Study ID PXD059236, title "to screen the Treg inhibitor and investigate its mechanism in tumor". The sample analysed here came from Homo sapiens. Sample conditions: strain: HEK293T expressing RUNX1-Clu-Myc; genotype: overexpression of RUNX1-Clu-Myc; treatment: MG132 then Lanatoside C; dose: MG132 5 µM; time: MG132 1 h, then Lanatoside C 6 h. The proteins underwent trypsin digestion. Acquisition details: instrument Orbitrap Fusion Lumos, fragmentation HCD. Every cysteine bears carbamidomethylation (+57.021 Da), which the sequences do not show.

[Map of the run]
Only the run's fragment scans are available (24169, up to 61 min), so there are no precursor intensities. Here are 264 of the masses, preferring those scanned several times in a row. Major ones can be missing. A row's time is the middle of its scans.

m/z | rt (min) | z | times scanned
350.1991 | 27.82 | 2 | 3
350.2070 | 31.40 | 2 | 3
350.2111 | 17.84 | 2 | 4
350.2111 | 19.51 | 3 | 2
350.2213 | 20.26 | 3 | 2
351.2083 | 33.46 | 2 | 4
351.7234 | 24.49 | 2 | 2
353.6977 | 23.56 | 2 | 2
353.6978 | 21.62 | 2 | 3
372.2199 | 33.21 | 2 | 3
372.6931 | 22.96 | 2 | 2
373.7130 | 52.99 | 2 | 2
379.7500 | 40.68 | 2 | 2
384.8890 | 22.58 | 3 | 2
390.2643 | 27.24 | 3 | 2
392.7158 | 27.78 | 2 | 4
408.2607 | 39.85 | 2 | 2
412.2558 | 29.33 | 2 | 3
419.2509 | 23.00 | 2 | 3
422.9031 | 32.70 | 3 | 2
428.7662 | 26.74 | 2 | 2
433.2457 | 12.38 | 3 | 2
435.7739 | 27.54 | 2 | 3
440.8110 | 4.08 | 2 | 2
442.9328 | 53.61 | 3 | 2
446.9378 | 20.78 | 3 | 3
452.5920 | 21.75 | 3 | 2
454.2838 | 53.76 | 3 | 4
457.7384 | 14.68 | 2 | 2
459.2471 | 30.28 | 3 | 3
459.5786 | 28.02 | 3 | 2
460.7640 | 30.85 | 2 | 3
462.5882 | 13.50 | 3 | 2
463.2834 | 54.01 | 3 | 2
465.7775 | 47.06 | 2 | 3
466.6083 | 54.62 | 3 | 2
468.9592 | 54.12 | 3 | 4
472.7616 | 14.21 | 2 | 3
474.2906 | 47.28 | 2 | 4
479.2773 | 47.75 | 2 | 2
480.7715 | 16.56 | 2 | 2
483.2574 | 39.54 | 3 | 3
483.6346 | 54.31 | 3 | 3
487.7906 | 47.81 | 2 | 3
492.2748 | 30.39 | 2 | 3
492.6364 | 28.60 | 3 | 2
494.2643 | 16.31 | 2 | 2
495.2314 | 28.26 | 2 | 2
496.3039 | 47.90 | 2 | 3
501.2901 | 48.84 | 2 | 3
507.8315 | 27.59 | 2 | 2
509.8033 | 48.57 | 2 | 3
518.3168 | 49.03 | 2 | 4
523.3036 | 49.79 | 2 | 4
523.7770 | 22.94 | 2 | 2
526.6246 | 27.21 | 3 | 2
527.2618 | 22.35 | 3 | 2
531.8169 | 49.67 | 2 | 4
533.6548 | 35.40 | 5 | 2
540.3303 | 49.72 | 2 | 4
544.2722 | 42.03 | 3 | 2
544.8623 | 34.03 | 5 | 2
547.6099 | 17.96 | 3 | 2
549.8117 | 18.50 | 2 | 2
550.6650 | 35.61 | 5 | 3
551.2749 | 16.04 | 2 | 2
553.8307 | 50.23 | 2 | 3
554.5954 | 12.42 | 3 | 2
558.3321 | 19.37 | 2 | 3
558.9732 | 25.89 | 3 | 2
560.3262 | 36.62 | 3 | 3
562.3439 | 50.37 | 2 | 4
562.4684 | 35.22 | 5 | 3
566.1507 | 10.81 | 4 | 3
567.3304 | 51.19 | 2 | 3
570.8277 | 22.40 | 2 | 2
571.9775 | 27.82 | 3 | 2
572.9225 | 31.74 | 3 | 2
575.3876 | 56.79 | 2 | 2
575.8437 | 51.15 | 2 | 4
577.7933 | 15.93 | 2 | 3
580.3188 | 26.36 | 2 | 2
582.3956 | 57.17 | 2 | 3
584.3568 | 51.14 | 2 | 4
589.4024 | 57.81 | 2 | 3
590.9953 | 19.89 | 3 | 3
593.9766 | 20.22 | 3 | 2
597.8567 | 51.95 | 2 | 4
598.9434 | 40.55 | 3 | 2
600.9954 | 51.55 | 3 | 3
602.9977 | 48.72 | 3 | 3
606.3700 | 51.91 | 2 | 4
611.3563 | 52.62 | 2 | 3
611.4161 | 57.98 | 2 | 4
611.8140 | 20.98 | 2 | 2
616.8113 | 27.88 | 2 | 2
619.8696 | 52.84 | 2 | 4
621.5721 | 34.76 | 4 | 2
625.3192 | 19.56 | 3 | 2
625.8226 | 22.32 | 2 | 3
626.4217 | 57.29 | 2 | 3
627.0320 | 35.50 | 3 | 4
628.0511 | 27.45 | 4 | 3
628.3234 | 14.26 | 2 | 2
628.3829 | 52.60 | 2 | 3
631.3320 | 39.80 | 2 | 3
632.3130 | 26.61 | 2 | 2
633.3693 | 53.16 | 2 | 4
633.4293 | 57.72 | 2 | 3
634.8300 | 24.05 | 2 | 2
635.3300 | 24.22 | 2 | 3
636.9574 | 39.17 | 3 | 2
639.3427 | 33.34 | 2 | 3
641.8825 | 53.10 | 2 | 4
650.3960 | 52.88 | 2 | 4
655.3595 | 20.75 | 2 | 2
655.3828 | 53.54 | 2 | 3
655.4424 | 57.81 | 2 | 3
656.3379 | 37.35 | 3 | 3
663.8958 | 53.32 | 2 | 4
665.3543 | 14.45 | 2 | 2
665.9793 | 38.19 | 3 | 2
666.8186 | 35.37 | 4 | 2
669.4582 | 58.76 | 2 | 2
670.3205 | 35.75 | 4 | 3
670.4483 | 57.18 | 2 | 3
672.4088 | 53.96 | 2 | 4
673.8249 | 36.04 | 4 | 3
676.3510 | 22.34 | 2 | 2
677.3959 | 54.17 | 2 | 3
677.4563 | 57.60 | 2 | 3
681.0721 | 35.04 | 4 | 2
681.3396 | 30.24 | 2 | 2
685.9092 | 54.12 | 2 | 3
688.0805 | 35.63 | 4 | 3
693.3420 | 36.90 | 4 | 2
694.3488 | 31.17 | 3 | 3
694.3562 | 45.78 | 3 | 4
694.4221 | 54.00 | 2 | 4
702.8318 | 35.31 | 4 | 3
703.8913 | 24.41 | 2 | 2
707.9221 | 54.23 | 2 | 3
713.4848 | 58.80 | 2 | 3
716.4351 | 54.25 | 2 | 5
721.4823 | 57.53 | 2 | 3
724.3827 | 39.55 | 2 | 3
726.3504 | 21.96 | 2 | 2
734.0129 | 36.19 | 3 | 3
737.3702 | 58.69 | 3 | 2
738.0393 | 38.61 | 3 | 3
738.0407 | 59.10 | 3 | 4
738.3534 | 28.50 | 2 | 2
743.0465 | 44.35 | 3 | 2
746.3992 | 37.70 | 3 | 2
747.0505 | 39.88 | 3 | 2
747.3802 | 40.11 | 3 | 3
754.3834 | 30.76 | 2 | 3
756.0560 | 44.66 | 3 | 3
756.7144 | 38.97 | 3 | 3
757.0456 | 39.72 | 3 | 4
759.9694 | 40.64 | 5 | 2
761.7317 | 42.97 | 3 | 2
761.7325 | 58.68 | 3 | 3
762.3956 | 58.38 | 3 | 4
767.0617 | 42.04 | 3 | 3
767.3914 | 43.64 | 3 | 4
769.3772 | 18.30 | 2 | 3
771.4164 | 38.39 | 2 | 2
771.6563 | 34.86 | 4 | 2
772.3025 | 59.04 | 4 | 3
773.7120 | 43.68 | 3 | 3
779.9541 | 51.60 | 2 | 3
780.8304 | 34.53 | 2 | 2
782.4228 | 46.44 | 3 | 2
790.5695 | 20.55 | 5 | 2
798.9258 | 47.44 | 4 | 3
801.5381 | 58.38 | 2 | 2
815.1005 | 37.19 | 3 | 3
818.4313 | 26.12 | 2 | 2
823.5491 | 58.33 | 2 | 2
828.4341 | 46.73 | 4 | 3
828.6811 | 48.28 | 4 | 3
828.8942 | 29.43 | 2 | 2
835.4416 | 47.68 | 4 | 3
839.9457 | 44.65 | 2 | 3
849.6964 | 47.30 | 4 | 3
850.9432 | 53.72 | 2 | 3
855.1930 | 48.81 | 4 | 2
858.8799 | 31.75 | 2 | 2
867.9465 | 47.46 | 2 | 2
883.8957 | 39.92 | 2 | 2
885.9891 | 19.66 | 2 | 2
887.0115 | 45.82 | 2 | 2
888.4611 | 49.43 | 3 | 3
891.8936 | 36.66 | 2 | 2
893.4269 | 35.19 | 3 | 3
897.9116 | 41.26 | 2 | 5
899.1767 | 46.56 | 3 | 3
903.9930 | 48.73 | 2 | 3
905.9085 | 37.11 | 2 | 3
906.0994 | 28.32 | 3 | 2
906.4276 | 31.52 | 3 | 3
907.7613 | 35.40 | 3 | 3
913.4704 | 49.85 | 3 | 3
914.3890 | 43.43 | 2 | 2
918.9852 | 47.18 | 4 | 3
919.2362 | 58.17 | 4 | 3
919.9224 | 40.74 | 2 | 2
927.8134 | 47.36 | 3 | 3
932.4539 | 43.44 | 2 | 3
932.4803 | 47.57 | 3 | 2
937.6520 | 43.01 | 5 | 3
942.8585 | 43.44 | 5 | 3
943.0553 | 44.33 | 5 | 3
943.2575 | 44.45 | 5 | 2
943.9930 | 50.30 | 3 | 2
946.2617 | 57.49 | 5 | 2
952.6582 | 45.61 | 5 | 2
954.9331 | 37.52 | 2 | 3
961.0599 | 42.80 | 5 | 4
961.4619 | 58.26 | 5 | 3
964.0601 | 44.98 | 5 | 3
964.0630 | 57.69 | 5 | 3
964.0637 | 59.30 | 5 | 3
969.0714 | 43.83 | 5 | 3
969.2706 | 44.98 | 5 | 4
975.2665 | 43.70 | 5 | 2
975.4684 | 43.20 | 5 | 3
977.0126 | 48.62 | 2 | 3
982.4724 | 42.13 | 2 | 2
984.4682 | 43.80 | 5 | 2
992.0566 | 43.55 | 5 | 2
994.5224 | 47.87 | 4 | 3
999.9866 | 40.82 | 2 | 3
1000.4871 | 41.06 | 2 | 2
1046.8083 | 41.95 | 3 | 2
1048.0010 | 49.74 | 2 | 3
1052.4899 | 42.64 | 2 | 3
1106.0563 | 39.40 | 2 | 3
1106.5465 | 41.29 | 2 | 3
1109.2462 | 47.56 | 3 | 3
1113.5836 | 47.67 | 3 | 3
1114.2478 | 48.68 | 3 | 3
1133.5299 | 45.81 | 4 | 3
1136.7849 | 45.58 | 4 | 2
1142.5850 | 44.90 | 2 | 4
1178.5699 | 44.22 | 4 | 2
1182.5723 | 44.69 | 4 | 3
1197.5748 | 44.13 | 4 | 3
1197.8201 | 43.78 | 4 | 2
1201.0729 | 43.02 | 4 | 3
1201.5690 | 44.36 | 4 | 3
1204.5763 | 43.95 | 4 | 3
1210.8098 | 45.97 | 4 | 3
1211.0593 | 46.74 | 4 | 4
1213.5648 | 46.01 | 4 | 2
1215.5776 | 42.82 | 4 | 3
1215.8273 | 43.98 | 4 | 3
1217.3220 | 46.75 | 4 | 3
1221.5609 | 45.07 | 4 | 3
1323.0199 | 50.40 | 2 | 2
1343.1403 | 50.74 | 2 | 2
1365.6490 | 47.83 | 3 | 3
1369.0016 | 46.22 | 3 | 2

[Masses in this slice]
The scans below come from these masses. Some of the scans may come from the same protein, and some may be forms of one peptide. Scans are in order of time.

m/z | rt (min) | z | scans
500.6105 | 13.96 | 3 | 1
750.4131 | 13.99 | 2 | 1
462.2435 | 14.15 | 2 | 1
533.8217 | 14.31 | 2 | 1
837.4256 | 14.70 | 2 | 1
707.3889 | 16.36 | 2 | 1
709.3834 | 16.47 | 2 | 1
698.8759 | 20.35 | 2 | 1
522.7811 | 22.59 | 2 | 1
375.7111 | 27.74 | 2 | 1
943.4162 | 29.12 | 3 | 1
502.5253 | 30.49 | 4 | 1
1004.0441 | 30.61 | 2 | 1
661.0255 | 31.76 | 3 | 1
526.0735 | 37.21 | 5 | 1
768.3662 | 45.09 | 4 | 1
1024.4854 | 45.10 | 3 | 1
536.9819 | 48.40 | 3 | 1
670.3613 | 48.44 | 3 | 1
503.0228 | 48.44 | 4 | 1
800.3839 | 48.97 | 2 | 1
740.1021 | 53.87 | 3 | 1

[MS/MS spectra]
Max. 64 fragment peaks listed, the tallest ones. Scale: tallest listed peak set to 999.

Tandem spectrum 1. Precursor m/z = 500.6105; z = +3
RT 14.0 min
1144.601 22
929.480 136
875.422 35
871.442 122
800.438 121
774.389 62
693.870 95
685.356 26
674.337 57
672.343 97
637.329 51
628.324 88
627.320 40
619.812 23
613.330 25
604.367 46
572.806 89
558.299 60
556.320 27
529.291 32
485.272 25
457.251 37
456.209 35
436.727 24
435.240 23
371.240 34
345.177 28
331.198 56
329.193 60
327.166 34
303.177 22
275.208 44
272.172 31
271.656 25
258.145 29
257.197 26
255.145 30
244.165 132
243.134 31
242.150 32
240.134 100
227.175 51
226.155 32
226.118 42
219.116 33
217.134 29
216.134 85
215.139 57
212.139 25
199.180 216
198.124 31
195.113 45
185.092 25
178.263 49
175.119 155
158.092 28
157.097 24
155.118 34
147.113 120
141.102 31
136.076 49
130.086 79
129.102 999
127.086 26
Candidate peptides: {"ILESKEKNTQGPR": "99%"}
Protein: GTP-binding protein 4 (GTPBP4, Q9BZE4)
Ions assigned: 175.12 (y1); 272.17 (y2); 329.19 (y3); 457.25 (y4); 558.30 (y5); 672.34 (y6); 800.44 (y7); 929.48 (y8); 529.29 (y9²⁺); 1144.60 (y10); 572.81 (y10²⁺); 637.33 (y11²⁺); 693.87 (y12²⁺); 227.18 (b2); 158.09 (y1-NH3); 255.15 (y2-NH3); 628.32 (y11-H2O²⁺); 685.36 (y12-NH3²⁺); 199.18 (a2); 327.17 (int. ESK-H2O); 345.18 (int. ESK)

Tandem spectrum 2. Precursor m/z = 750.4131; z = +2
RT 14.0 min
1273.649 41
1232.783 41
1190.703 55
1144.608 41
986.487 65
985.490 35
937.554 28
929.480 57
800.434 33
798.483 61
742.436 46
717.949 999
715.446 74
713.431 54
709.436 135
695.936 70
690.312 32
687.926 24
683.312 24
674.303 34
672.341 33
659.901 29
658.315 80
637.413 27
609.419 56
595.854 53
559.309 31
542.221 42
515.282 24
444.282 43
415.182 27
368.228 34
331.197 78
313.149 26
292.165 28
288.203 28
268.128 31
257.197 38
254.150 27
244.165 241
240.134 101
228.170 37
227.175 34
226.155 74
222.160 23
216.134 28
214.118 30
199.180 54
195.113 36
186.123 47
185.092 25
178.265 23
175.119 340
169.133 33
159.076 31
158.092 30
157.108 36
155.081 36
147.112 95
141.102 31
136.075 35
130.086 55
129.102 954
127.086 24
The same neutral mass as scan 1, at another charge and at about the same time. Shared peaks include that scan's b2, y1, y6, y7, y8 and y10.
Candidate peptides: {"ILESKEKNTQGPR": "90%"}
Protein: GTP-binding protein 4 (GTPBP4, Q9BZE4)
Ions assigned: 175.12 (y1); 672.34 (y6); 800.43 (y7); 929.48 (y8); 1144.61 (y10); 1273.65 (y11); 227.18 (b2); 157.11 (y1-H2O); 158.09 (y1-NH3); 199.18 (a2)
Likely also present: KKEEPSQNDISPK [z=2] - 147.11 (y1); 244.17 (y2); 257.20 (b2); 331.20 (y3); 444.28 (y4); 515.28 (b4); 559.31 (y5); 985.49 (y9)

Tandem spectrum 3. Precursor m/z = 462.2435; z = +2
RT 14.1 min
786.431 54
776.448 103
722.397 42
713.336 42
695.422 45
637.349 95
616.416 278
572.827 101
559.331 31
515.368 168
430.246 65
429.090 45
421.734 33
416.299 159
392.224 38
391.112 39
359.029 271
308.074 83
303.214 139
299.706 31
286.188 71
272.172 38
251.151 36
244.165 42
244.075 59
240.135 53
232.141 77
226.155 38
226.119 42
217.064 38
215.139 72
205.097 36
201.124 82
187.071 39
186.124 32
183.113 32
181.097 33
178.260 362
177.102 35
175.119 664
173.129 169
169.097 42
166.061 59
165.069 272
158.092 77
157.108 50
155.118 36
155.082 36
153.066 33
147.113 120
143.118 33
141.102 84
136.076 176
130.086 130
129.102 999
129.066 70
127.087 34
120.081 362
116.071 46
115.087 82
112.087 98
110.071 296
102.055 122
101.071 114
Candidate peptides: {"M[Oxidation]CTVIKR": "99%"}
Protein: GTP-binding protein 4 (GTPBP4, Q9BZE4)
Ions assigned: 175.12 (y1); 303.21 (y2); 416.30 (y3); 515.37 (y4); 616.42 (y5); 776.45 (y6); 308.07 (b2); 157.11 (y1-H2O); 158.09 (y1-NH3); 286.19 (y2-NH3); 299.71 (y5-H2O²⁺); 244.08 (b2-CH4SO); 391.11 (b3-H2O); 430.25 (p-CH4SO²⁺); 112.09 (imm. R-NH3)

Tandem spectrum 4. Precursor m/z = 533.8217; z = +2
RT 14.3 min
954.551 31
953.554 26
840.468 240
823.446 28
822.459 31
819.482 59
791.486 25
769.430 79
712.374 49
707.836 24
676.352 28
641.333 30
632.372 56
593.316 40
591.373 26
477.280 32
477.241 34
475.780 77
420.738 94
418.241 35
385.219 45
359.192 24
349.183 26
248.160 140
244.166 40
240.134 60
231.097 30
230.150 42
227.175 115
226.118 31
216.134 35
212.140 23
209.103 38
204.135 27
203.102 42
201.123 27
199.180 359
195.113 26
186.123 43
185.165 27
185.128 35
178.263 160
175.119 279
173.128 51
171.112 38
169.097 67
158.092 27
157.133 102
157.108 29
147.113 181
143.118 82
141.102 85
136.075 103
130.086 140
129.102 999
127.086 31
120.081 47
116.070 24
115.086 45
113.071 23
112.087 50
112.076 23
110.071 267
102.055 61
Candidate peptides: {"LLAHRVETK": "99%"}
Protein: GTP-binding protein 4 (GTPBP4, Q9BZE4)
Ions assigned: 147.11 (y1); 248.16 (y2); 632.37 (y5); 769.43 (y6); 385.22 (y6²⁺); 840.47 (y7); 420.74 (y7²⁺); 953.55 (y8); 477.28 (y8²⁺); 227.18 (b2); 591.37 (b5); 819.48 (b7); 129.10 (y1-H2O); 130.09 (y1-NH3); 230.15 (y2-H2O); 359.19 (y3-H2O); 822.46 (y7-H2O); 823.45 (y7-NH3); 199.18 (a2); 791.49 (a7); 102.06 (imm. E); 110.07 (imm. H); 112.09 (imm. R-NH3); 954.55 (y8 isotope)

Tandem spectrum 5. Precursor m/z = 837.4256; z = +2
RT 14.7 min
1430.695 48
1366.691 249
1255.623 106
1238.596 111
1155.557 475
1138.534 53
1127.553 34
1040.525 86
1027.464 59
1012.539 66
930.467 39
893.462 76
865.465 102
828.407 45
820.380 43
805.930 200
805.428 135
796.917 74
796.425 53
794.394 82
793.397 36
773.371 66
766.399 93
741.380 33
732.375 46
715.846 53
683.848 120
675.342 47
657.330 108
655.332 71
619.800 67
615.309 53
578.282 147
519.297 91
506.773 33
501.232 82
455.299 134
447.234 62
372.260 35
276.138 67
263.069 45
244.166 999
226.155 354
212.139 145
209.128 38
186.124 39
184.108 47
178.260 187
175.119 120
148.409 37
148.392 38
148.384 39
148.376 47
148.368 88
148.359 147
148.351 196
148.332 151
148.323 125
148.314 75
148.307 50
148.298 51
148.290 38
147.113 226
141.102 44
Candidate peptides: {"KGEADRHVFDM[Oxidation]KPK": "99%"}
Protein: GTP-binding protein 4 (GTPBP4, Q9BZE4)
Ions assigned: 147.11 (y1); 244.17 (y2); 372.26 (y3); 519.30 (y4); 773.37 (y13²⁺); 186.12 (b2); 501.23 (b5); 657.33 (b6); 794.39 (b7); 893.46 (b8); 447.23 (b8²⁺); 1040.53 (b9); 1155.56 (b10); 578.28 (b10²⁺); 1430.70 (b12); 715.85 (b12²⁺); 226.16 (y2-H2O); 455.30 (y4-CH4SO); 741.38 (y13-CH4SO²⁺); 1138.53 (b10-NH3); 1238.60 (b11-CH4SO); 1366.69 (b12-CH4SO); 766.40 (a7); 865.47 (a8); 1012.54 (a9); 1127.55 (a10); 805.43 (p-CH4SO²⁺); 263.07 (int. DM[Oxidation]); 276.14 (int. M[Oxidation]K); 805.93 (p-CH4SO²⁺ isotope)

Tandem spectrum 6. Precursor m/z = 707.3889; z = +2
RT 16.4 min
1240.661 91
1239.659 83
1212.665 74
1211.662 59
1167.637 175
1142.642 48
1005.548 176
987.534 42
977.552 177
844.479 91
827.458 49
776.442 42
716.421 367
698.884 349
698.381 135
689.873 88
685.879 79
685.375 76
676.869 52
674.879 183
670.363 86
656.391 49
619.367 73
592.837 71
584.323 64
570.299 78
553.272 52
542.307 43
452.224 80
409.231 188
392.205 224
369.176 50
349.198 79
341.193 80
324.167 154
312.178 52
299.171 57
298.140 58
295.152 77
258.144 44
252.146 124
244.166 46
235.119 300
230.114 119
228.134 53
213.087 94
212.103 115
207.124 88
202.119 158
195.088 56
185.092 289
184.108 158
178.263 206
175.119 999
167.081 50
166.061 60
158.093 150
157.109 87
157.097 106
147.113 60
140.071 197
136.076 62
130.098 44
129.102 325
Candidate peptides: {"QTPSRQPPLPHR": "99%"}
Protein: KH domain-containing, RNA-binding, signal transduction-associated protein 1 (KHDRBS1, Q07666)
Ions assigned: 175.12 (y1); 312.18 (y2); 409.23 (y3); 619.37 (y5); 716.42 (y6); 844.48 (y7); 592.84 (y10²⁺); 230.11 (b2); 570.30 (b5); 1005.55 (b9); 1239.66 (b11); 157.11 (y1-H2O); 158.09 (y1-NH3); 295.15 (y2-NH3); 392.21 (y3-NH3); 827.46 (y7-NH3); 1167.64 (y10-NH3); 584.32 (y10-NH3²⁺); 212.10 (b2-H2O); 213.09 (b2-NH3); 553.27 (b5-NH3); 987.53 (b9-H2O); 202.12 (a2); 299.17 (a3); 542.31 (a5); 977.55 (a9); 1211.66 (a11); 698.38 (p-H2O²⁺); 157.10 (int. PS-CO); 167.08 (int. PS-H2O); 185.09 (int. PS); 207.12 (int. PH-CO); 235.12 (int. PH); 341.19 (int. PSR); 1212.67 (a11 isotope); 1240.66 (b11 isotope)

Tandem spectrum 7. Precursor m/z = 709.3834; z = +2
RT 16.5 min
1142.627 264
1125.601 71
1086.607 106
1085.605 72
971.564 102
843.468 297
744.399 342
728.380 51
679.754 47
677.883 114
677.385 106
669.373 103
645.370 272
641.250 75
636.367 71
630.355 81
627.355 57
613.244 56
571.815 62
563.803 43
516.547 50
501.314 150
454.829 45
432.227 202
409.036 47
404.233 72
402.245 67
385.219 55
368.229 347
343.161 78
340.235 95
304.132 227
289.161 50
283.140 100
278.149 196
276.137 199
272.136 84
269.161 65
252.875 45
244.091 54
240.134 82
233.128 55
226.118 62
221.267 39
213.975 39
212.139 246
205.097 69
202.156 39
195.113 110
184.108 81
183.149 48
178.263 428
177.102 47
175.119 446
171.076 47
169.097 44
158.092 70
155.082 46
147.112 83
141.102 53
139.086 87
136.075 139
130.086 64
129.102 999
Candidate peptides: {"M[Oxidation]KGNKVNEVLNR": "99%"}
Protein: GTP-binding protein 4 (GTPBP4, Q9BZE4)
Ions assigned: 175.12 (y1); 289.16 (y2); 402.25 (y3); 501.31 (y4); 630.36 (y5); 744.40 (y6); 843.47 (y7); 971.56 (y8); 1085.61 (y9); 1142.63 (y10); 571.82 (y10²⁺); 276.14 (b2); 158.09 (y1-NH3); 272.14 (y2-NH3); 385.22 (y3-NH3); 1125.60 (y10-NH3); 627.36 (y11-NH3²⁺); 212.14 (b2-CH4SO); 269.16 (b3-CH4SO); 677.39 (p-CH4SO²⁺); 343.16 (int. VNE); 677.88 (p-CH4SO²⁺ isotope)

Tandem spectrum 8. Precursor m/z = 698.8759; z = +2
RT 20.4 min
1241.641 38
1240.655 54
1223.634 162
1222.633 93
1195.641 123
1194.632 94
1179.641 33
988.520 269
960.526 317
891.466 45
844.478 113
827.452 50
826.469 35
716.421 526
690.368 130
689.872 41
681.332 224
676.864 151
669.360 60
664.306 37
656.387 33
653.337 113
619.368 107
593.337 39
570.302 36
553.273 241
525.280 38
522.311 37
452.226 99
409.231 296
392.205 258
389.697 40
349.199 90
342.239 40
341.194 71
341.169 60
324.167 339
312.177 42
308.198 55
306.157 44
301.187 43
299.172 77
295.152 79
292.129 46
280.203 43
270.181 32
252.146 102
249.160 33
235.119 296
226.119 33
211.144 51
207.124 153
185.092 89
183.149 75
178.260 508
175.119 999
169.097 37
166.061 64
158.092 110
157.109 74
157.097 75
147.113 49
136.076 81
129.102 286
Relative to scan 6, the neutral mass is about 17.03 Da lighter. The peaks in common include scan 6's y1, y2, y3, y5, y6 and y7. Moved by the same mass: scan 6's b5 to 553.27, b9 to 988.52, b11 to 1222.63.
Candidate peptides: {"[Gln->pyro-Glu]-QTPSRQPPLPHR": "99%"}
Protein: KH domain-containing, RNA-binding, signal transduction-associated protein 1 (KHDRBS1, Q07666)
Ions assigned: 175.12 (y1); 312.18 (y2); 409.23 (y3); 522.31 (y4); 619.37 (y5); 716.42 (y6); 844.48 (y7); 553.27 (b5); 681.33 (b6); 341.17 (b6²⁺); 389.70 (b7²⁺); 988.52 (b9); 1222.63 (b11); 157.11 (y1-H2O); 158.09 (y1-NH3); 295.15 (y2-NH3); 392.21 (y3-NH3); 827.45 (y7-NH3); 292.13 (b3-H2O); 664.31 (b6-NH3); 185.09 (a2); 525.28 (a5); 653.34 (a6); 960.53 (a9); 1194.63 (a11); 689.87 (p-H2O²⁺); 690.37 (p-NH3²⁺); 183.15 (int. PL-CO); 207.12 (int. PH-CO); 211.14 (int. PL); 226.12 (int. QP); 235.12 (int. PH); 308.20 (int. PPL); 341.19 (int. PSR); 1195.64 (a11 isotope)

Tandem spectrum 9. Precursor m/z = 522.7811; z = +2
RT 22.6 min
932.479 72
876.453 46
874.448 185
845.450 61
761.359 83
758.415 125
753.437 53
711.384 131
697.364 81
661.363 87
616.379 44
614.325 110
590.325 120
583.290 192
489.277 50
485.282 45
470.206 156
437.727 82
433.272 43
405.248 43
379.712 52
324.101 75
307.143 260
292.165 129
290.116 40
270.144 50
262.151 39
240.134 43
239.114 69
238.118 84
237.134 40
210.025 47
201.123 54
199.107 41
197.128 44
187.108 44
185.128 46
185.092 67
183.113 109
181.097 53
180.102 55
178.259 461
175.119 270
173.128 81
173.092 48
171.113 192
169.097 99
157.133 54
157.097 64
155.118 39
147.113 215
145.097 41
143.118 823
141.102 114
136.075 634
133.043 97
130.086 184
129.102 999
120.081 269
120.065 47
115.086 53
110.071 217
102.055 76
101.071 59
Candidate peptides: {"GIYKLYCK": "99%"}
Protein: PHD finger protein 6 (PHF6, Q8IWS0)
Ions assigned: 147.11 (y1); 307.14 (y2); 470.21 (y3); 583.29 (y4); 711.38 (y5); 874.45 (y6); 437.73 (y6²⁺); 171.11 (b2); 129.10 (y1-H2O); 130.09 (y1-NH3); 290.12 (y2-NH3); 143.12 (a2); 405.25 (int. IYK); 133.04 (imm. C(cam)); 136.08 (imm. Y)
Likely also present: LSSPATLNSR [z=2] - 175.12 (y1); 201.12 (b2); 262.15 (y2); 489.28 (y4); 590.33 (y5); 661.36 (y6); 758.42 (y7); 845.45 (y8); 932.48 (y9)

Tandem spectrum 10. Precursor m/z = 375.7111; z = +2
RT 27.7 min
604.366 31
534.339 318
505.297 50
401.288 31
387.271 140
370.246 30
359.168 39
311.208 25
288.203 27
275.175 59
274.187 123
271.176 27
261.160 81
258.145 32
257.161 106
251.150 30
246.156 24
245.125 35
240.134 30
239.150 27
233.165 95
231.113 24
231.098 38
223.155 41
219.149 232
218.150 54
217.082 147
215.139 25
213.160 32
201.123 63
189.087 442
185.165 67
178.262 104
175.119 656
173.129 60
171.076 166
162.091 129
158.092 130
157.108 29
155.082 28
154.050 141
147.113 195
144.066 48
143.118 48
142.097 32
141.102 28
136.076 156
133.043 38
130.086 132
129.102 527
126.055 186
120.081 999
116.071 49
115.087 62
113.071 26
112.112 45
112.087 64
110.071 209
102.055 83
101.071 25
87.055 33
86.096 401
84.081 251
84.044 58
Candidate peptides: no confident match

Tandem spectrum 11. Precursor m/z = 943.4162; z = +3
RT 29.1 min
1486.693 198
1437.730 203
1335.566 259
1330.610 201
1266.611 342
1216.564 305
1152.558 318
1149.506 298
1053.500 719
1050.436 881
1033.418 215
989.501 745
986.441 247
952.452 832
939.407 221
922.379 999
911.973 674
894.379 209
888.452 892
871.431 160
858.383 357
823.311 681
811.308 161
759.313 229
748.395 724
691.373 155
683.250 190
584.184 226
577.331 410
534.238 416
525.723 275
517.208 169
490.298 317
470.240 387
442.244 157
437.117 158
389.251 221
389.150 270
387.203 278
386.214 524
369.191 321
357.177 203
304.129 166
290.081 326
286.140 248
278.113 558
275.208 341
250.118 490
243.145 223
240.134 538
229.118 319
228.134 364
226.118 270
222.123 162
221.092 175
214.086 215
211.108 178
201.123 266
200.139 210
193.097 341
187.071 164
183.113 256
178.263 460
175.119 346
Candidate peptides: {"[Gln->pyro-Glu]-QKFM[Oxidation]CEVQVEGYNYTGM[Oxidation]GNSTNKK": "99%"}
Protein: ATP-dependent RNA helicase A (DHX9, Q08211)
Ions assigned: 275.21 (y2); 389.25 (y3); 490.30 (y4); 577.33 (y5); 691.37 (y6); 748.40 (y7); 952.45 (y9); 1053.50 (y10); 1216.56 (y11); 1330.61 (y12); 240.13 (b2); 387.20 (b3); 534.24 (b4); 823.31 (b6); 922.38 (b7); 1050.44 (b8); 525.72 (b8²⁺); 1149.51 (b9); 1335.57 (b11); 888.45 (y9-CH4SO); 989.50 (y10-CH4SO); 1152.56 (y11-CH4SO); 1266.61 (y12-CH4SO); 1486.69 (y14-CH4SO); 222.12 (b2-H2O); 369.19 (b3-H2O); 470.24 (b4-CH4SO); 517.21 (b4-NH3); 759.31 (b6-CH4SO); 858.38 (b7-CH4SO); 986.44 (b8-CH4SO); 1033.42 (b8-NH3); 894.38 (a7); 187.07 (int. EG); 193.10 (int. GY-CO); 200.14 (int. VQ-CO); 201.12 (int. EV-CO); 211.11 (int. EV-H2O); 221.09 (int. GY); 228.13 (int. VQ); 229.12 (int. EV); 243.15 (int. NK); 250.12 (int. YN-CO); 278.11 (int. YN); 286.14 (int. VEG); 290.08 (int. CE); 357.18 (int. EVQ); 389.15 (int. CEV); 437.12 (int. M[Oxidation]CE); 584.18 (int. FM[Oxidation]CE)

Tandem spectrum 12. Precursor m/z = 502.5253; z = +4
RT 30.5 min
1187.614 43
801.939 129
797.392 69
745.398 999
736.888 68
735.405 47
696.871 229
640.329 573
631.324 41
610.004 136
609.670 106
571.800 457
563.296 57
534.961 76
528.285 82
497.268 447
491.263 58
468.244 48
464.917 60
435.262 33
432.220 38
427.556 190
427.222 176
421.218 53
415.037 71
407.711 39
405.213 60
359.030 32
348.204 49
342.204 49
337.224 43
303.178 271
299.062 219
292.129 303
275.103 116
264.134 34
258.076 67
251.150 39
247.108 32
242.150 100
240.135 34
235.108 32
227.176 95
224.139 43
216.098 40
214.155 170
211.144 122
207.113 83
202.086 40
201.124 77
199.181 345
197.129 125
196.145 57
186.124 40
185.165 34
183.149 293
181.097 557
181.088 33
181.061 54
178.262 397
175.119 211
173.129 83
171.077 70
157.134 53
Candidate peptides: {"YQILPLHSQIPREEQR": "99%"}
Protein: ATP-dependent RNA helicase A (DHX9, Q08211)
Ions assigned: 175.12 (y1); 303.18 (y2); 432.22 (y3); 407.71 (y6²⁺); 528.29 (y8²⁺); 571.80 (y9²⁺); 640.33 (y10²⁺); 427.22 (y10³⁺); 696.87 (y11²⁺); 464.92 (y11³⁺); 745.40 (y12²⁺); 497.27 (y12³⁺); 801.94 (y13²⁺); 534.96 (y13³⁺); 292.13 (b2); 405.21 (b3); 797.39 (y6-NH3); 631.32 (y10-H2O²⁺); 736.89 (y12-NH3²⁺); 275.10 (b2-NH3); 264.13 (a2); 183.15 (int. LP-CO); 199.18 (int. IL-CO); 211.14 (int. LP); 214.16 (int. QI-CO); 216.10 (int. SQ); 227.18 (int. IL); 242.15 (int. QI); 251.15 (int. LH); 348.20 (int. PLH); 563.30 (int. PLHSQ); 427.56 (y10³⁺ isotope)

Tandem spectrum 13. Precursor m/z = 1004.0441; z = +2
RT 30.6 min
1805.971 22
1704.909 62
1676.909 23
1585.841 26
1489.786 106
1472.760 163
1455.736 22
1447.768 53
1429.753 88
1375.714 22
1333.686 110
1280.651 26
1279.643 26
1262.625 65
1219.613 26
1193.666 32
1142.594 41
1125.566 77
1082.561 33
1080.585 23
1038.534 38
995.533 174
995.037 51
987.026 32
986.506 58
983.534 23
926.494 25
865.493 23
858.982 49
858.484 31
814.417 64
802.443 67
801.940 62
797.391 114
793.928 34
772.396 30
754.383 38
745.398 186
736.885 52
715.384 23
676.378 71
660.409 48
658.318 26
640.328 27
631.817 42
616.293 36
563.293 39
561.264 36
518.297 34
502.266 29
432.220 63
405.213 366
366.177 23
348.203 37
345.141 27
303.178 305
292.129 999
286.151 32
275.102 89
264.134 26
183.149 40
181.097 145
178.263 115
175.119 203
Same neutral mass as scan 12, at another charge and at about the same time. Recurring here: that scan's b2, b3, y1, y2, y3, y10²⁺, y12²⁺ and y13²⁺.
Candidate peptides: {"YQILPLHSQIPREEQR": "99%"}
Protein: ATP-dependent RNA helicase A (DHX9, Q08211)
Ions assigned: 175.12 (y1); 303.18 (y2); 432.22 (y3); 561.26 (y4); 814.42 (y6); 1142.59 (y9); 1279.64 (y10); 640.33 (y10²⁺); 1489.79 (y12); 745.40 (y12²⁺); 801.94 (y13²⁺); 858.48 (y14²⁺); 292.13 (b2); 405.21 (b3); 518.30 (b4); 865.49 (b7); 1080.59 (b9); 1193.67 (b10); 1704.91 (b14); 286.15 (y2-NH3); 797.39 (y6-NH3); 1038.53 (y8-NH3); 1125.57 (y9-NH3); 1262.63 (y10-NH3); 631.82 (y10-NH3²⁺); 1375.71 (y11-NH3); 1472.76 (y12-NH3); 736.89 (y12-NH3²⁺); 1585.84 (y13-NH3); 275.10 (b2-NH3); 264.13 (a2); 1676.91 (a14); 995.04 (p-H2O²⁺); 995.53 (p-NH3²⁺); 348.20 (int. PLH); 563.29 (int. PLHSQ); 676.38 (int. PLHSQI); 802.44 (y13²⁺ isotope); 858.98 (y14²⁺ isotope); 1280.65 (y10 isotope)

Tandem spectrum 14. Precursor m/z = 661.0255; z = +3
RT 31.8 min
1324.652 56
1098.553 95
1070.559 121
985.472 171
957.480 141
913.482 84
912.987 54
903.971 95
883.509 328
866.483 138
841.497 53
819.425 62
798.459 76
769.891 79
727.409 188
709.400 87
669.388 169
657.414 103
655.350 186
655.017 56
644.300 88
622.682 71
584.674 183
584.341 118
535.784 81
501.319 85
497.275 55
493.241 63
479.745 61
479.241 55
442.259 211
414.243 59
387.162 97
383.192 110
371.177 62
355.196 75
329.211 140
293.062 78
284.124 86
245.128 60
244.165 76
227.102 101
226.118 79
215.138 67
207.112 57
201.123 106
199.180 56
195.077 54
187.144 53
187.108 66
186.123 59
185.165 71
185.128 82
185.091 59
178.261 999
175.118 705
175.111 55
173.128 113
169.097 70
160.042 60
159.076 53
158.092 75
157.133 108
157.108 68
Candidate peptides: {"DDKERPPFIPEGVVARR": "90%"}
Protein: GTP-binding protein 4 (GTPBP4, Q9BZE4)
Ions assigned: 175.12 (y1); 657.41 (y6); 329.21 (y6²⁺); 883.51 (y8); 442.26 (y8²⁺); 669.39 (y12²⁺); 584.34 (y15³⁺); 622.68 (y16³⁺); 644.30 (b5); 371.18 (b6²⁺); 985.47 (b8); 493.24 (b8²⁺); 1098.55 (b9); 1324.65 (b11); 903.97 (b16²⁺); 157.11 (y1-H2O); 158.09 (y1-NH3); 866.48 (y8-NH3); 957.48 (a8); 1070.56 (a9); 655.02 (p-H2O³⁺); 655.35 (p-NH3³⁺); 284.12 (int. PEG); 383.19 (int. PEGV); 414.24 (int. KER); 584.67 (y15³⁺ isotope)

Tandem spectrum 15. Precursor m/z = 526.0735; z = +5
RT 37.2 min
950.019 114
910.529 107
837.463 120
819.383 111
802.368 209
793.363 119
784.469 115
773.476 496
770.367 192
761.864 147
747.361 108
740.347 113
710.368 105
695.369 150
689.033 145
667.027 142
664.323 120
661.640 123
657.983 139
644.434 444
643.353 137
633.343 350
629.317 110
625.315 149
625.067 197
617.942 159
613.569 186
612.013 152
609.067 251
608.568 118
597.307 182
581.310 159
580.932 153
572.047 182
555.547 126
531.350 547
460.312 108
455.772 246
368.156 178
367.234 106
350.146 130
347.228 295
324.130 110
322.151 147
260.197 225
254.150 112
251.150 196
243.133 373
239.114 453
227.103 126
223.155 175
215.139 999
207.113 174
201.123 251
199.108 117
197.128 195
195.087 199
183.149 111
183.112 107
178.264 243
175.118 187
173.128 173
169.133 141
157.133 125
Candidate peptides: {"LETHM[Oxidation]TPEM[Oxidation]FRTPLHEIALSIK": "99%"}
Protein: ATP-dependent RNA helicase A (DHX9, Q08211)
Ions assigned: 260.20 (y2); 347.23 (y3); 460.31 (y4); 531.35 (y5); 644.43 (y6); 773.48 (y7); 910.53 (y8); 455.77 (y8²⁺); 633.34 (y16³⁺); 667.03 (y17³⁺); 243.13 (b2); 802.37 (b13²⁺); 661.64 (b16³⁺); 793.36 (b13-H2O²⁺); 215.14 (a2); 350.15 (int. ETH-H2O); 368.16 (int. ETH)

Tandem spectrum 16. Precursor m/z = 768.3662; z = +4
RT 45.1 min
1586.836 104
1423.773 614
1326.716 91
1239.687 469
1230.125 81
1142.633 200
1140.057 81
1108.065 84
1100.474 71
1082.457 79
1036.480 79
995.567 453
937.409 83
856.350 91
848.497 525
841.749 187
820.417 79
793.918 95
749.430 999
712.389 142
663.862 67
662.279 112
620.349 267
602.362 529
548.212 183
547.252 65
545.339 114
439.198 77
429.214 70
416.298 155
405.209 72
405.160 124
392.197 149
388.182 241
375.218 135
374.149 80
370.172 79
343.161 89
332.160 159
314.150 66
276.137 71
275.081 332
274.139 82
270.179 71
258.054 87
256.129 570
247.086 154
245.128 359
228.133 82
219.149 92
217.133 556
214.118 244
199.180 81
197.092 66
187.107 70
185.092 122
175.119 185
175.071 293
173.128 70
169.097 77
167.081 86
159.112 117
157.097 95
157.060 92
Candidate peptides: {"SSVNCPFSSQDM[Oxidation]KYPSPFFVFGEKIR": "99%"}
Protein: ATP-dependent RNA helicase A (DHX9, Q08211)
Ions assigned: 175.12 (y1); 416.30 (y3); 545.34 (y4); 602.36 (y5); 749.43 (y6); 375.22 (y6²⁺); 848.50 (y7); 995.57 (y8); 1142.63 (y9); 1239.69 (y10); 620.35 (y10²⁺); 1326.72 (y11); 663.86 (y11²⁺); 1423.77 (y12); 712.39 (y12²⁺); 1586.84 (y13); 793.92 (y13²⁺); 1140.06 (y19²⁺); 841.75 (y21³⁺); 175.07 (b2); 274.14 (b3); 388.18 (b4); 548.21 (b5); 1108.07 (y19-CH4SO²⁺); 157.06 (b2-H2O); 256.13 (b3-H2O); 370.17 (b4-H2O); 157.10 (int. PS-CO); 159.11 (int. SV-CO); 167.08 (int. PS-H2O); 169.10 (int. SV-H2O); 185.09 (int. PS); 187.11 (int. SV); 214.12 (int. VN); 217.13 (int. PF-CO); 245.13 (int. PF); 247.09 (int. NC-CO); 275.08 (int. NC); 276.14 (int. M[Oxidation]K); 314.15 (int. PFS-H2O); 332.16 (int. PFS); 374.15 (int. VNC); 392.20 (int. PFF); 405.16 (int. CPF); 429.21 (int. PSPF); 439.20 (int. M[Oxidation]KY); 547.25 (int. PFSSQ); 662.28 (int. PFSSQD)

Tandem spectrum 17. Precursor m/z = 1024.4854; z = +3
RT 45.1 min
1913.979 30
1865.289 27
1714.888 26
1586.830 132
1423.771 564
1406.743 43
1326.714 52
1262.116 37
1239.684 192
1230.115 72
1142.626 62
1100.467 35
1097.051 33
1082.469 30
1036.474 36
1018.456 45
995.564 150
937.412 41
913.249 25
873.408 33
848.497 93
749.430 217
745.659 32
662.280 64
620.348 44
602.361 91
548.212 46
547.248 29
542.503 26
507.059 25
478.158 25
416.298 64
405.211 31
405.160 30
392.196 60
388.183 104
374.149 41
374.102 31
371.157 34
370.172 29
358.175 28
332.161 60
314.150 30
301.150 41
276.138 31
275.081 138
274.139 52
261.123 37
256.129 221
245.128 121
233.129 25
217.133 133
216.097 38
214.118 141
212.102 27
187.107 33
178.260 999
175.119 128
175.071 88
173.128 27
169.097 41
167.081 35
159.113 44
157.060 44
Candidate peptides: {"SSVNCPFSSQDM[Oxidation]KYPSPFFVFGEKIR with an M+1 precursor": "95%"}
Protein: ATP-dependent RNA helicase A (DHX9, Q08211)
Ions assigned: 175.12 (y1); 416.30 (y3); 602.36 (y5); 749.43 (y6); 848.50 (y7); 995.56 (y8); 1142.63 (y9); 1239.68 (y10); 620.35 (y10²⁺); 1326.71 (y11); 1423.77 (y12); 1586.83 (y13); 1262.12 (y21²⁺); 175.07 (b2); 274.14 (b3); 388.18 (b4); 548.21 (b5); 1406.74 (y12-NH3); 1230.12 (y21-CH4SO²⁺); 157.06 (b2-H2O); 256.13 (b3-H2O); 370.17 (b4-H2O); 371.16 (b4-NH3); 159.11 (int. SV-CO); 169.10 (int. SV-H2O); 187.11 (int. SV); 214.12 (int. VN); 216.10 (int. SQ); 217.13 (int. PF-CO); 233.13 (int. YP-CO); 245.13 (int. PF); 261.12 (int. YP); 275.08 (int. NC); 276.14 (int. M[Oxidation]K); 301.15 (int. SVN); 314.15 (int. PFS-H2O); 332.16 (int. PFS); 374.15 (int. VNC); 392.20 (int. PFF); 405.16 (int. CPF); 478.16 (int. SQDM[Oxidation]); 547.25 (int. PFSSQ); 662.28 (int. PFSSQD)

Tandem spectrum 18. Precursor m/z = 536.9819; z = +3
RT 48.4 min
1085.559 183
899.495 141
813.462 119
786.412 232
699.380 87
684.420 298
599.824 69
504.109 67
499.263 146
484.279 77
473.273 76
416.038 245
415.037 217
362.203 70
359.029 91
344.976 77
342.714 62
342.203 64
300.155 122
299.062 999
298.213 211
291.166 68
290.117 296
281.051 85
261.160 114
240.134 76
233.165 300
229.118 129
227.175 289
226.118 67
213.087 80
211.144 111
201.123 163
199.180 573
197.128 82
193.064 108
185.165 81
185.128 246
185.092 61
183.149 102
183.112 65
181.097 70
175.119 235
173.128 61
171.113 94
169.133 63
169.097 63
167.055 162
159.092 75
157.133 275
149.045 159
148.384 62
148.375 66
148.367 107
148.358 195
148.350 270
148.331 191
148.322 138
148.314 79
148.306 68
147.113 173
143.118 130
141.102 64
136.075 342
Candidate peptides: {"ILALLDALSTVHSQK": "99%"}
Protein: Ribosome biogenesis protein BMS1 homolog (BMS1, Q14692)
Ions assigned: 147.11 (y1); 362.20 (y3); 499.26 (y4); 699.38 (y6); 786.41 (y7); 899.50 (y8); 1085.56 (y10); 599.82 (y11²⁺); 227.18 (b2); 298.21 (b3); 199.18 (a2); 300.16 (int. LDA); 342.20 (int. LLD)

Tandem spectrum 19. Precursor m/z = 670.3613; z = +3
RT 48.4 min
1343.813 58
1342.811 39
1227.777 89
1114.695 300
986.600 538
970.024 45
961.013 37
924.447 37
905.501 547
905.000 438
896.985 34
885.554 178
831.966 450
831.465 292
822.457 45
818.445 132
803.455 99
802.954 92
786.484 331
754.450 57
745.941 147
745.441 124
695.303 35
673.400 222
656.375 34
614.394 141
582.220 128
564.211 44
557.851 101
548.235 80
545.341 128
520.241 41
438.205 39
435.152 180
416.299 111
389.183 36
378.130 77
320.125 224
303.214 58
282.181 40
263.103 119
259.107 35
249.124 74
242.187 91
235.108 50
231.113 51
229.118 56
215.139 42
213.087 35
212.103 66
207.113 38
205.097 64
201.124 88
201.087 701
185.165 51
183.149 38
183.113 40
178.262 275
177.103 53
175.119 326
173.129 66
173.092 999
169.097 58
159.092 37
Candidate peptides: {"AEFGDFDIKTVLQEIKR": "99%"}
Protein: PHD finger protein 6 (PHF6, Q8IWS0)
Ions assigned: 175.12 (y1); 303.21 (y2); 416.30 (y3); 545.34 (y4); 673.40 (y5); 786.48 (y6); 885.55 (y7); 986.60 (y8); 1114.70 (y9); 557.85 (y9²⁺); 1227.78 (y10); 614.39 (y10²⁺); 1342.81 (y11); 745.44 (y12²⁺); 802.95 (y13²⁺); 831.47 (y14²⁺); 905.00 (y15²⁺); 201.09 (b2); 656.38 (y5-NH3); 822.46 (y14-H2O²⁺); 961.01 (y16-NH3²⁺); 173.09 (a2); 173.13 (int. TV-CO); 177.10 (int. FG-CO); 183.11 (int. TV-H2O); 201.12 (int. TV); 205.10 (int. FG); 229.12 (int. DI); 235.11 (int. DF-CO); 242.19 (int. IK); 263.10 (int. DF); 320.13 (int. FGD); 378.13 (int. DFD); 435.15 (int. GDFD); 745.94 (y12²⁺ isotope); 803.46 (y13²⁺ isotope); 831.97 (y14²⁺ isotope); 905.50 (y15²⁺ isotope); 1343.81 (y11 isotope)

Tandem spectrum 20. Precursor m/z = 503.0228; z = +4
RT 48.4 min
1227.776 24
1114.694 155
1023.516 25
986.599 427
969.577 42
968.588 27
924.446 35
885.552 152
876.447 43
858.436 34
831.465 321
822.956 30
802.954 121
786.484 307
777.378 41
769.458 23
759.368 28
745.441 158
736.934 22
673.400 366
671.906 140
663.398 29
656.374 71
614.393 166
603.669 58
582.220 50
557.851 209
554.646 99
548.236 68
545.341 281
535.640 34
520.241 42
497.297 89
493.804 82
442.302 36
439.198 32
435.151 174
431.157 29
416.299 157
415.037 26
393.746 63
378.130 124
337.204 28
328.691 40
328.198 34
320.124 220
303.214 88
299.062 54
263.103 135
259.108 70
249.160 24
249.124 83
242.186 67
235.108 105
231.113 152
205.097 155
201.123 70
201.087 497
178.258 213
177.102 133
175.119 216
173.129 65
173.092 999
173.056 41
The same neutral mass as scan 19, at another charge and at about the same time. Recurring here: scan 19's y8, y9, y9²⁺, y10, y10²⁺, y12²⁺, y13²⁺ and y14²⁺.
Candidate peptides: {"AEFGDFDIKTVLQEIKR": "99%"}
Protein: PHD finger protein 6 (PHF6, Q8IWS0)
Ions assigned: 175.12 (y1); 303.21 (y2); 416.30 (y3); 545.34 (y4); 673.40 (y5); 337.20 (y5²⁺); 786.48 (y6); 393.75 (y6²⁺); 885.55 (y7); 986.60 (y8); 493.80 (y8²⁺); 1114.69 (y9); 557.85 (y9²⁺); 1227.78 (y10); 614.39 (y10²⁺); 671.91 (y11²⁺); 745.44 (y12²⁺); 497.30 (y12³⁺); 802.95 (y13²⁺); 535.64 (y13³⁺); 831.47 (y14²⁺); 554.65 (y14³⁺); 603.67 (y15³⁺); 201.09 (b2); 656.37 (y5-NH3); 328.20 (y5-H2O²⁺); 328.69 (y5-NH3²⁺); 769.46 (y6-NH3); 968.59 (y8-H2O); 969.58 (y8-NH3); 663.40 (y11-NH3²⁺); 736.93 (y12-NH3²⁺); 822.96 (y14-NH3²⁺); 173.09 (a2); 173.06 (int. GD); 173.13 (int. TV-CO); 177.10 (int. FG-CO); 201.12 (int. TV); 205.10 (int. FG); 235.11 (int. DF-CO); 242.19 (int. IK); 263.10 (int. DF); 320.12 (int. FGD); 378.13 (int. DFD); 435.15 (int. GDFD); 442.30 (int. IKTV)

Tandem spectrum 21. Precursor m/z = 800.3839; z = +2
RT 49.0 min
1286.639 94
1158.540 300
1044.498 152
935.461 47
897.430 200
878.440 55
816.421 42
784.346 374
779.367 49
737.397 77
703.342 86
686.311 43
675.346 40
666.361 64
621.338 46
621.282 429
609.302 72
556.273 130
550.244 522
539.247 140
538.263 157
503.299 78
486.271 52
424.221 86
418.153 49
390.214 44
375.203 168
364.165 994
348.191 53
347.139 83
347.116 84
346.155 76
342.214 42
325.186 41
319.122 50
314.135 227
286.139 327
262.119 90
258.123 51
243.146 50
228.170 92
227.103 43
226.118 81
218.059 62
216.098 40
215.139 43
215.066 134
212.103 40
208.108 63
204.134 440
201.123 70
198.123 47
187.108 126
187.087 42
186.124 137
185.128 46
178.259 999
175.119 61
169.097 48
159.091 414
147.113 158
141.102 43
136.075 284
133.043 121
Candidate peptides: {"[Acetyl]-GDVKNFLYAWCGK": "99%"}
Protein: ATP-dependent RNA helicase A (DHX9, Q08211)
Ions assigned: 147.11 (y1); 204.13 (y2); 364.17 (y3); 550.24 (y4); 621.28 (y5); 784.35 (y6); 897.43 (y7); 1044.50 (y8); 1158.54 (y9); 1286.64 (y10); 215.07 (b2); 314.14 (b3); 556.27 (b5); 703.34 (b6); 816.42 (b7); 186.12 (y2-H2O); 187.11 (y2-NH3); 346.16 (y3-H2O); 347.14 (y3-NH3); 424.22 (b4-H2O); 538.26 (b5-H2O); 539.25 (b5-NH3); 686.31 (b6-NH3); 286.14 (a3); 675.35 (a6); 218.06 (int. CG); 228.17 (int. VK); 243.15 (int. KN); 258.12 (int. AW); 262.12 (int. NF); 319.12 (int. WC-CO); 342.21 (int. VKN); 347.12 (int. WC); 348.19 (int. LYA); 375.20 (int. NFL); 390.21 (int. KNF); 418.15 (int. AWC); 503.30 (int. KNFL); 133.04 (imm. C(cam)); 136.08 (imm. Y); 159.09 (imm. W)

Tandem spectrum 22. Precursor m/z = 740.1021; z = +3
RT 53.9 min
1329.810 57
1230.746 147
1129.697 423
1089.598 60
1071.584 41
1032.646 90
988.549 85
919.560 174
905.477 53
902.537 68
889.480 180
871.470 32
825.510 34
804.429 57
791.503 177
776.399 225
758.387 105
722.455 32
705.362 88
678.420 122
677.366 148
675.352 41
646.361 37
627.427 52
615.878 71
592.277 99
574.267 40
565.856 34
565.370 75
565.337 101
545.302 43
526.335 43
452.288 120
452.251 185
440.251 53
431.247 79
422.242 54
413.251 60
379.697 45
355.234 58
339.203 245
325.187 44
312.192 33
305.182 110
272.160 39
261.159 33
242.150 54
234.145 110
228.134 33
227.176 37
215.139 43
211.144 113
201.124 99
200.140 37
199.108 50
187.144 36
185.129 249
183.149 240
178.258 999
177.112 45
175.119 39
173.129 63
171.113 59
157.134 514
Candidate peptides: {"AISAKGM[Oxidation]TLVTPLQLLLFASK": "99%"}
Protein: ATP-dependent RNA helicase A (DHX9, Q08211)
Ions assigned: 234.15 (y2); 305.18 (y3); 452.25 (y4); 565.34 (y5); 678.42 (y6); 791.50 (y7); 919.56 (y8); 1032.65 (y9); 1129.70 (y10); 1230.75 (y11); 615.88 (y11²⁺); 1329.81 (y12); 185.13 (b2); 272.16 (b3); 675.35 (b7); 776.40 (b8); 889.48 (b9); 988.55 (b10); 1089.60 (b11); 545.30 (b11²⁺); 902.54 (y8-NH3); 325.19 (b4-H2O); 758.39 (b8-H2O); 379.70 (b8-H2O²⁺); 871.47 (b9-H2O); 1071.58 (b11-H2O); 157.13 (a2); 171.11 (int. TP-CO); 173.13 (int. IS-CO); 183.15 (int. PL-CO); 187.14 (int. TL-CO); 199.11 (int. TP); 200.14 (int. AK); 201.12 (int. IS); 211.14 (int. PL); 215.14 (int. TL); 227.18 (int. LL); 242.15 (int. LQ); 261.16 (int. LF); 312.19 (int. TPL); 339.20 (int. PLQ); 355.23 (int. LQL); 440.25 (int. TPLQ); 452.29 (int. PLQL); 565.37 (int. PLQLL)

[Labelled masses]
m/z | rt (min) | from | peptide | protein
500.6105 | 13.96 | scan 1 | ILESKEKNTQGPR | GTPBP4
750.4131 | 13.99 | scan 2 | ILESKEKNTQGPR | GTPBP4
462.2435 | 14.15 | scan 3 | M[Oxidation]CTVIKR | GTPBP4
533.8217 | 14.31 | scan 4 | LLAHRVETK | GTPBP4
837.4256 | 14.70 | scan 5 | KGEADRHVFDM[Oxidation]KPK | GTPBP4
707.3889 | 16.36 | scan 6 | QTPSRQPPLPHR | KHDRBS1
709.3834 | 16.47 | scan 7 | M[Oxidation]KGNKVNEVLNR | GTPBP4
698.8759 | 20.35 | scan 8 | [Gln->pyro-Glu]-QTPSRQPPLPHR | KHDRBS1
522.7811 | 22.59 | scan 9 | GIYKLYCK | PHF6
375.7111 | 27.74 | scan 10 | not assigned | -
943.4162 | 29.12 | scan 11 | [Gln->pyro-Glu]-QKFM[Oxidation]CEVQVEGYNYTGM[Oxidation]GNSTNKK | DHX9
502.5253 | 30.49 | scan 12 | YQILPLHSQIPREEQR | DHX9
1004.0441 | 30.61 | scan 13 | YQILPLHSQIPREEQR | DHX9
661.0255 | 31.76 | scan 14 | DDKERPPFIPEGVVARR | GTPBP4
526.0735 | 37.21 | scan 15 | LETHM[Oxidation]TPEM[Oxidation]FRTPLHEIALSIK | DHX9
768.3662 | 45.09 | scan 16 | SSVNCPFSSQDM[Oxidation]KYPSPFFVFGEKIR | DHX9
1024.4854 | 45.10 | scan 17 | SSVNCPFSSQDM[Oxidation]KYPSPFFVFGEKIR with an M+1 precursor | DHX9
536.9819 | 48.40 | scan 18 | ILALLDALSTVHSQK | BMS1
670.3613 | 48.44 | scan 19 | AEFGDFDIKTVLQEIKR | PHF6
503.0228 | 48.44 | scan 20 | AEFGDFDIKTVLQEIKR | PHF6
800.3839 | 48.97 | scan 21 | [Acetyl]-GDVKNFLYAWCGK | DHX9
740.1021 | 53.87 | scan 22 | AISAKGM[Oxidation]TLVTPLQLLLFASK | DHX9

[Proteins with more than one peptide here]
- Scans 1, 2, 3, 4, 5, 7 and 14: 6 peptides of GTP-binding protein 4 (GTPBP4, Q9BZE4). These scans cover residues 137-143, 339-359, 369-385, 495-507 and 606-619 of its 634 residues.
- Scans 9, 19 and 20: 2 peptides of PHD finger protein 6 (PHF6, Q8IWS0). These scans cover residues 258-274 and 320-327 of its 365 residues.
- Scans 11, 12, 13, 15, 16, 17, 21 and 22: 6 peptides of ATP-dependent RNA helicase A (DHX9, Q08211). These scans cover residues 2-14, 32-55, 681-696, 785-806, 1025-1050 and 1053-1073 of its 1270 residues.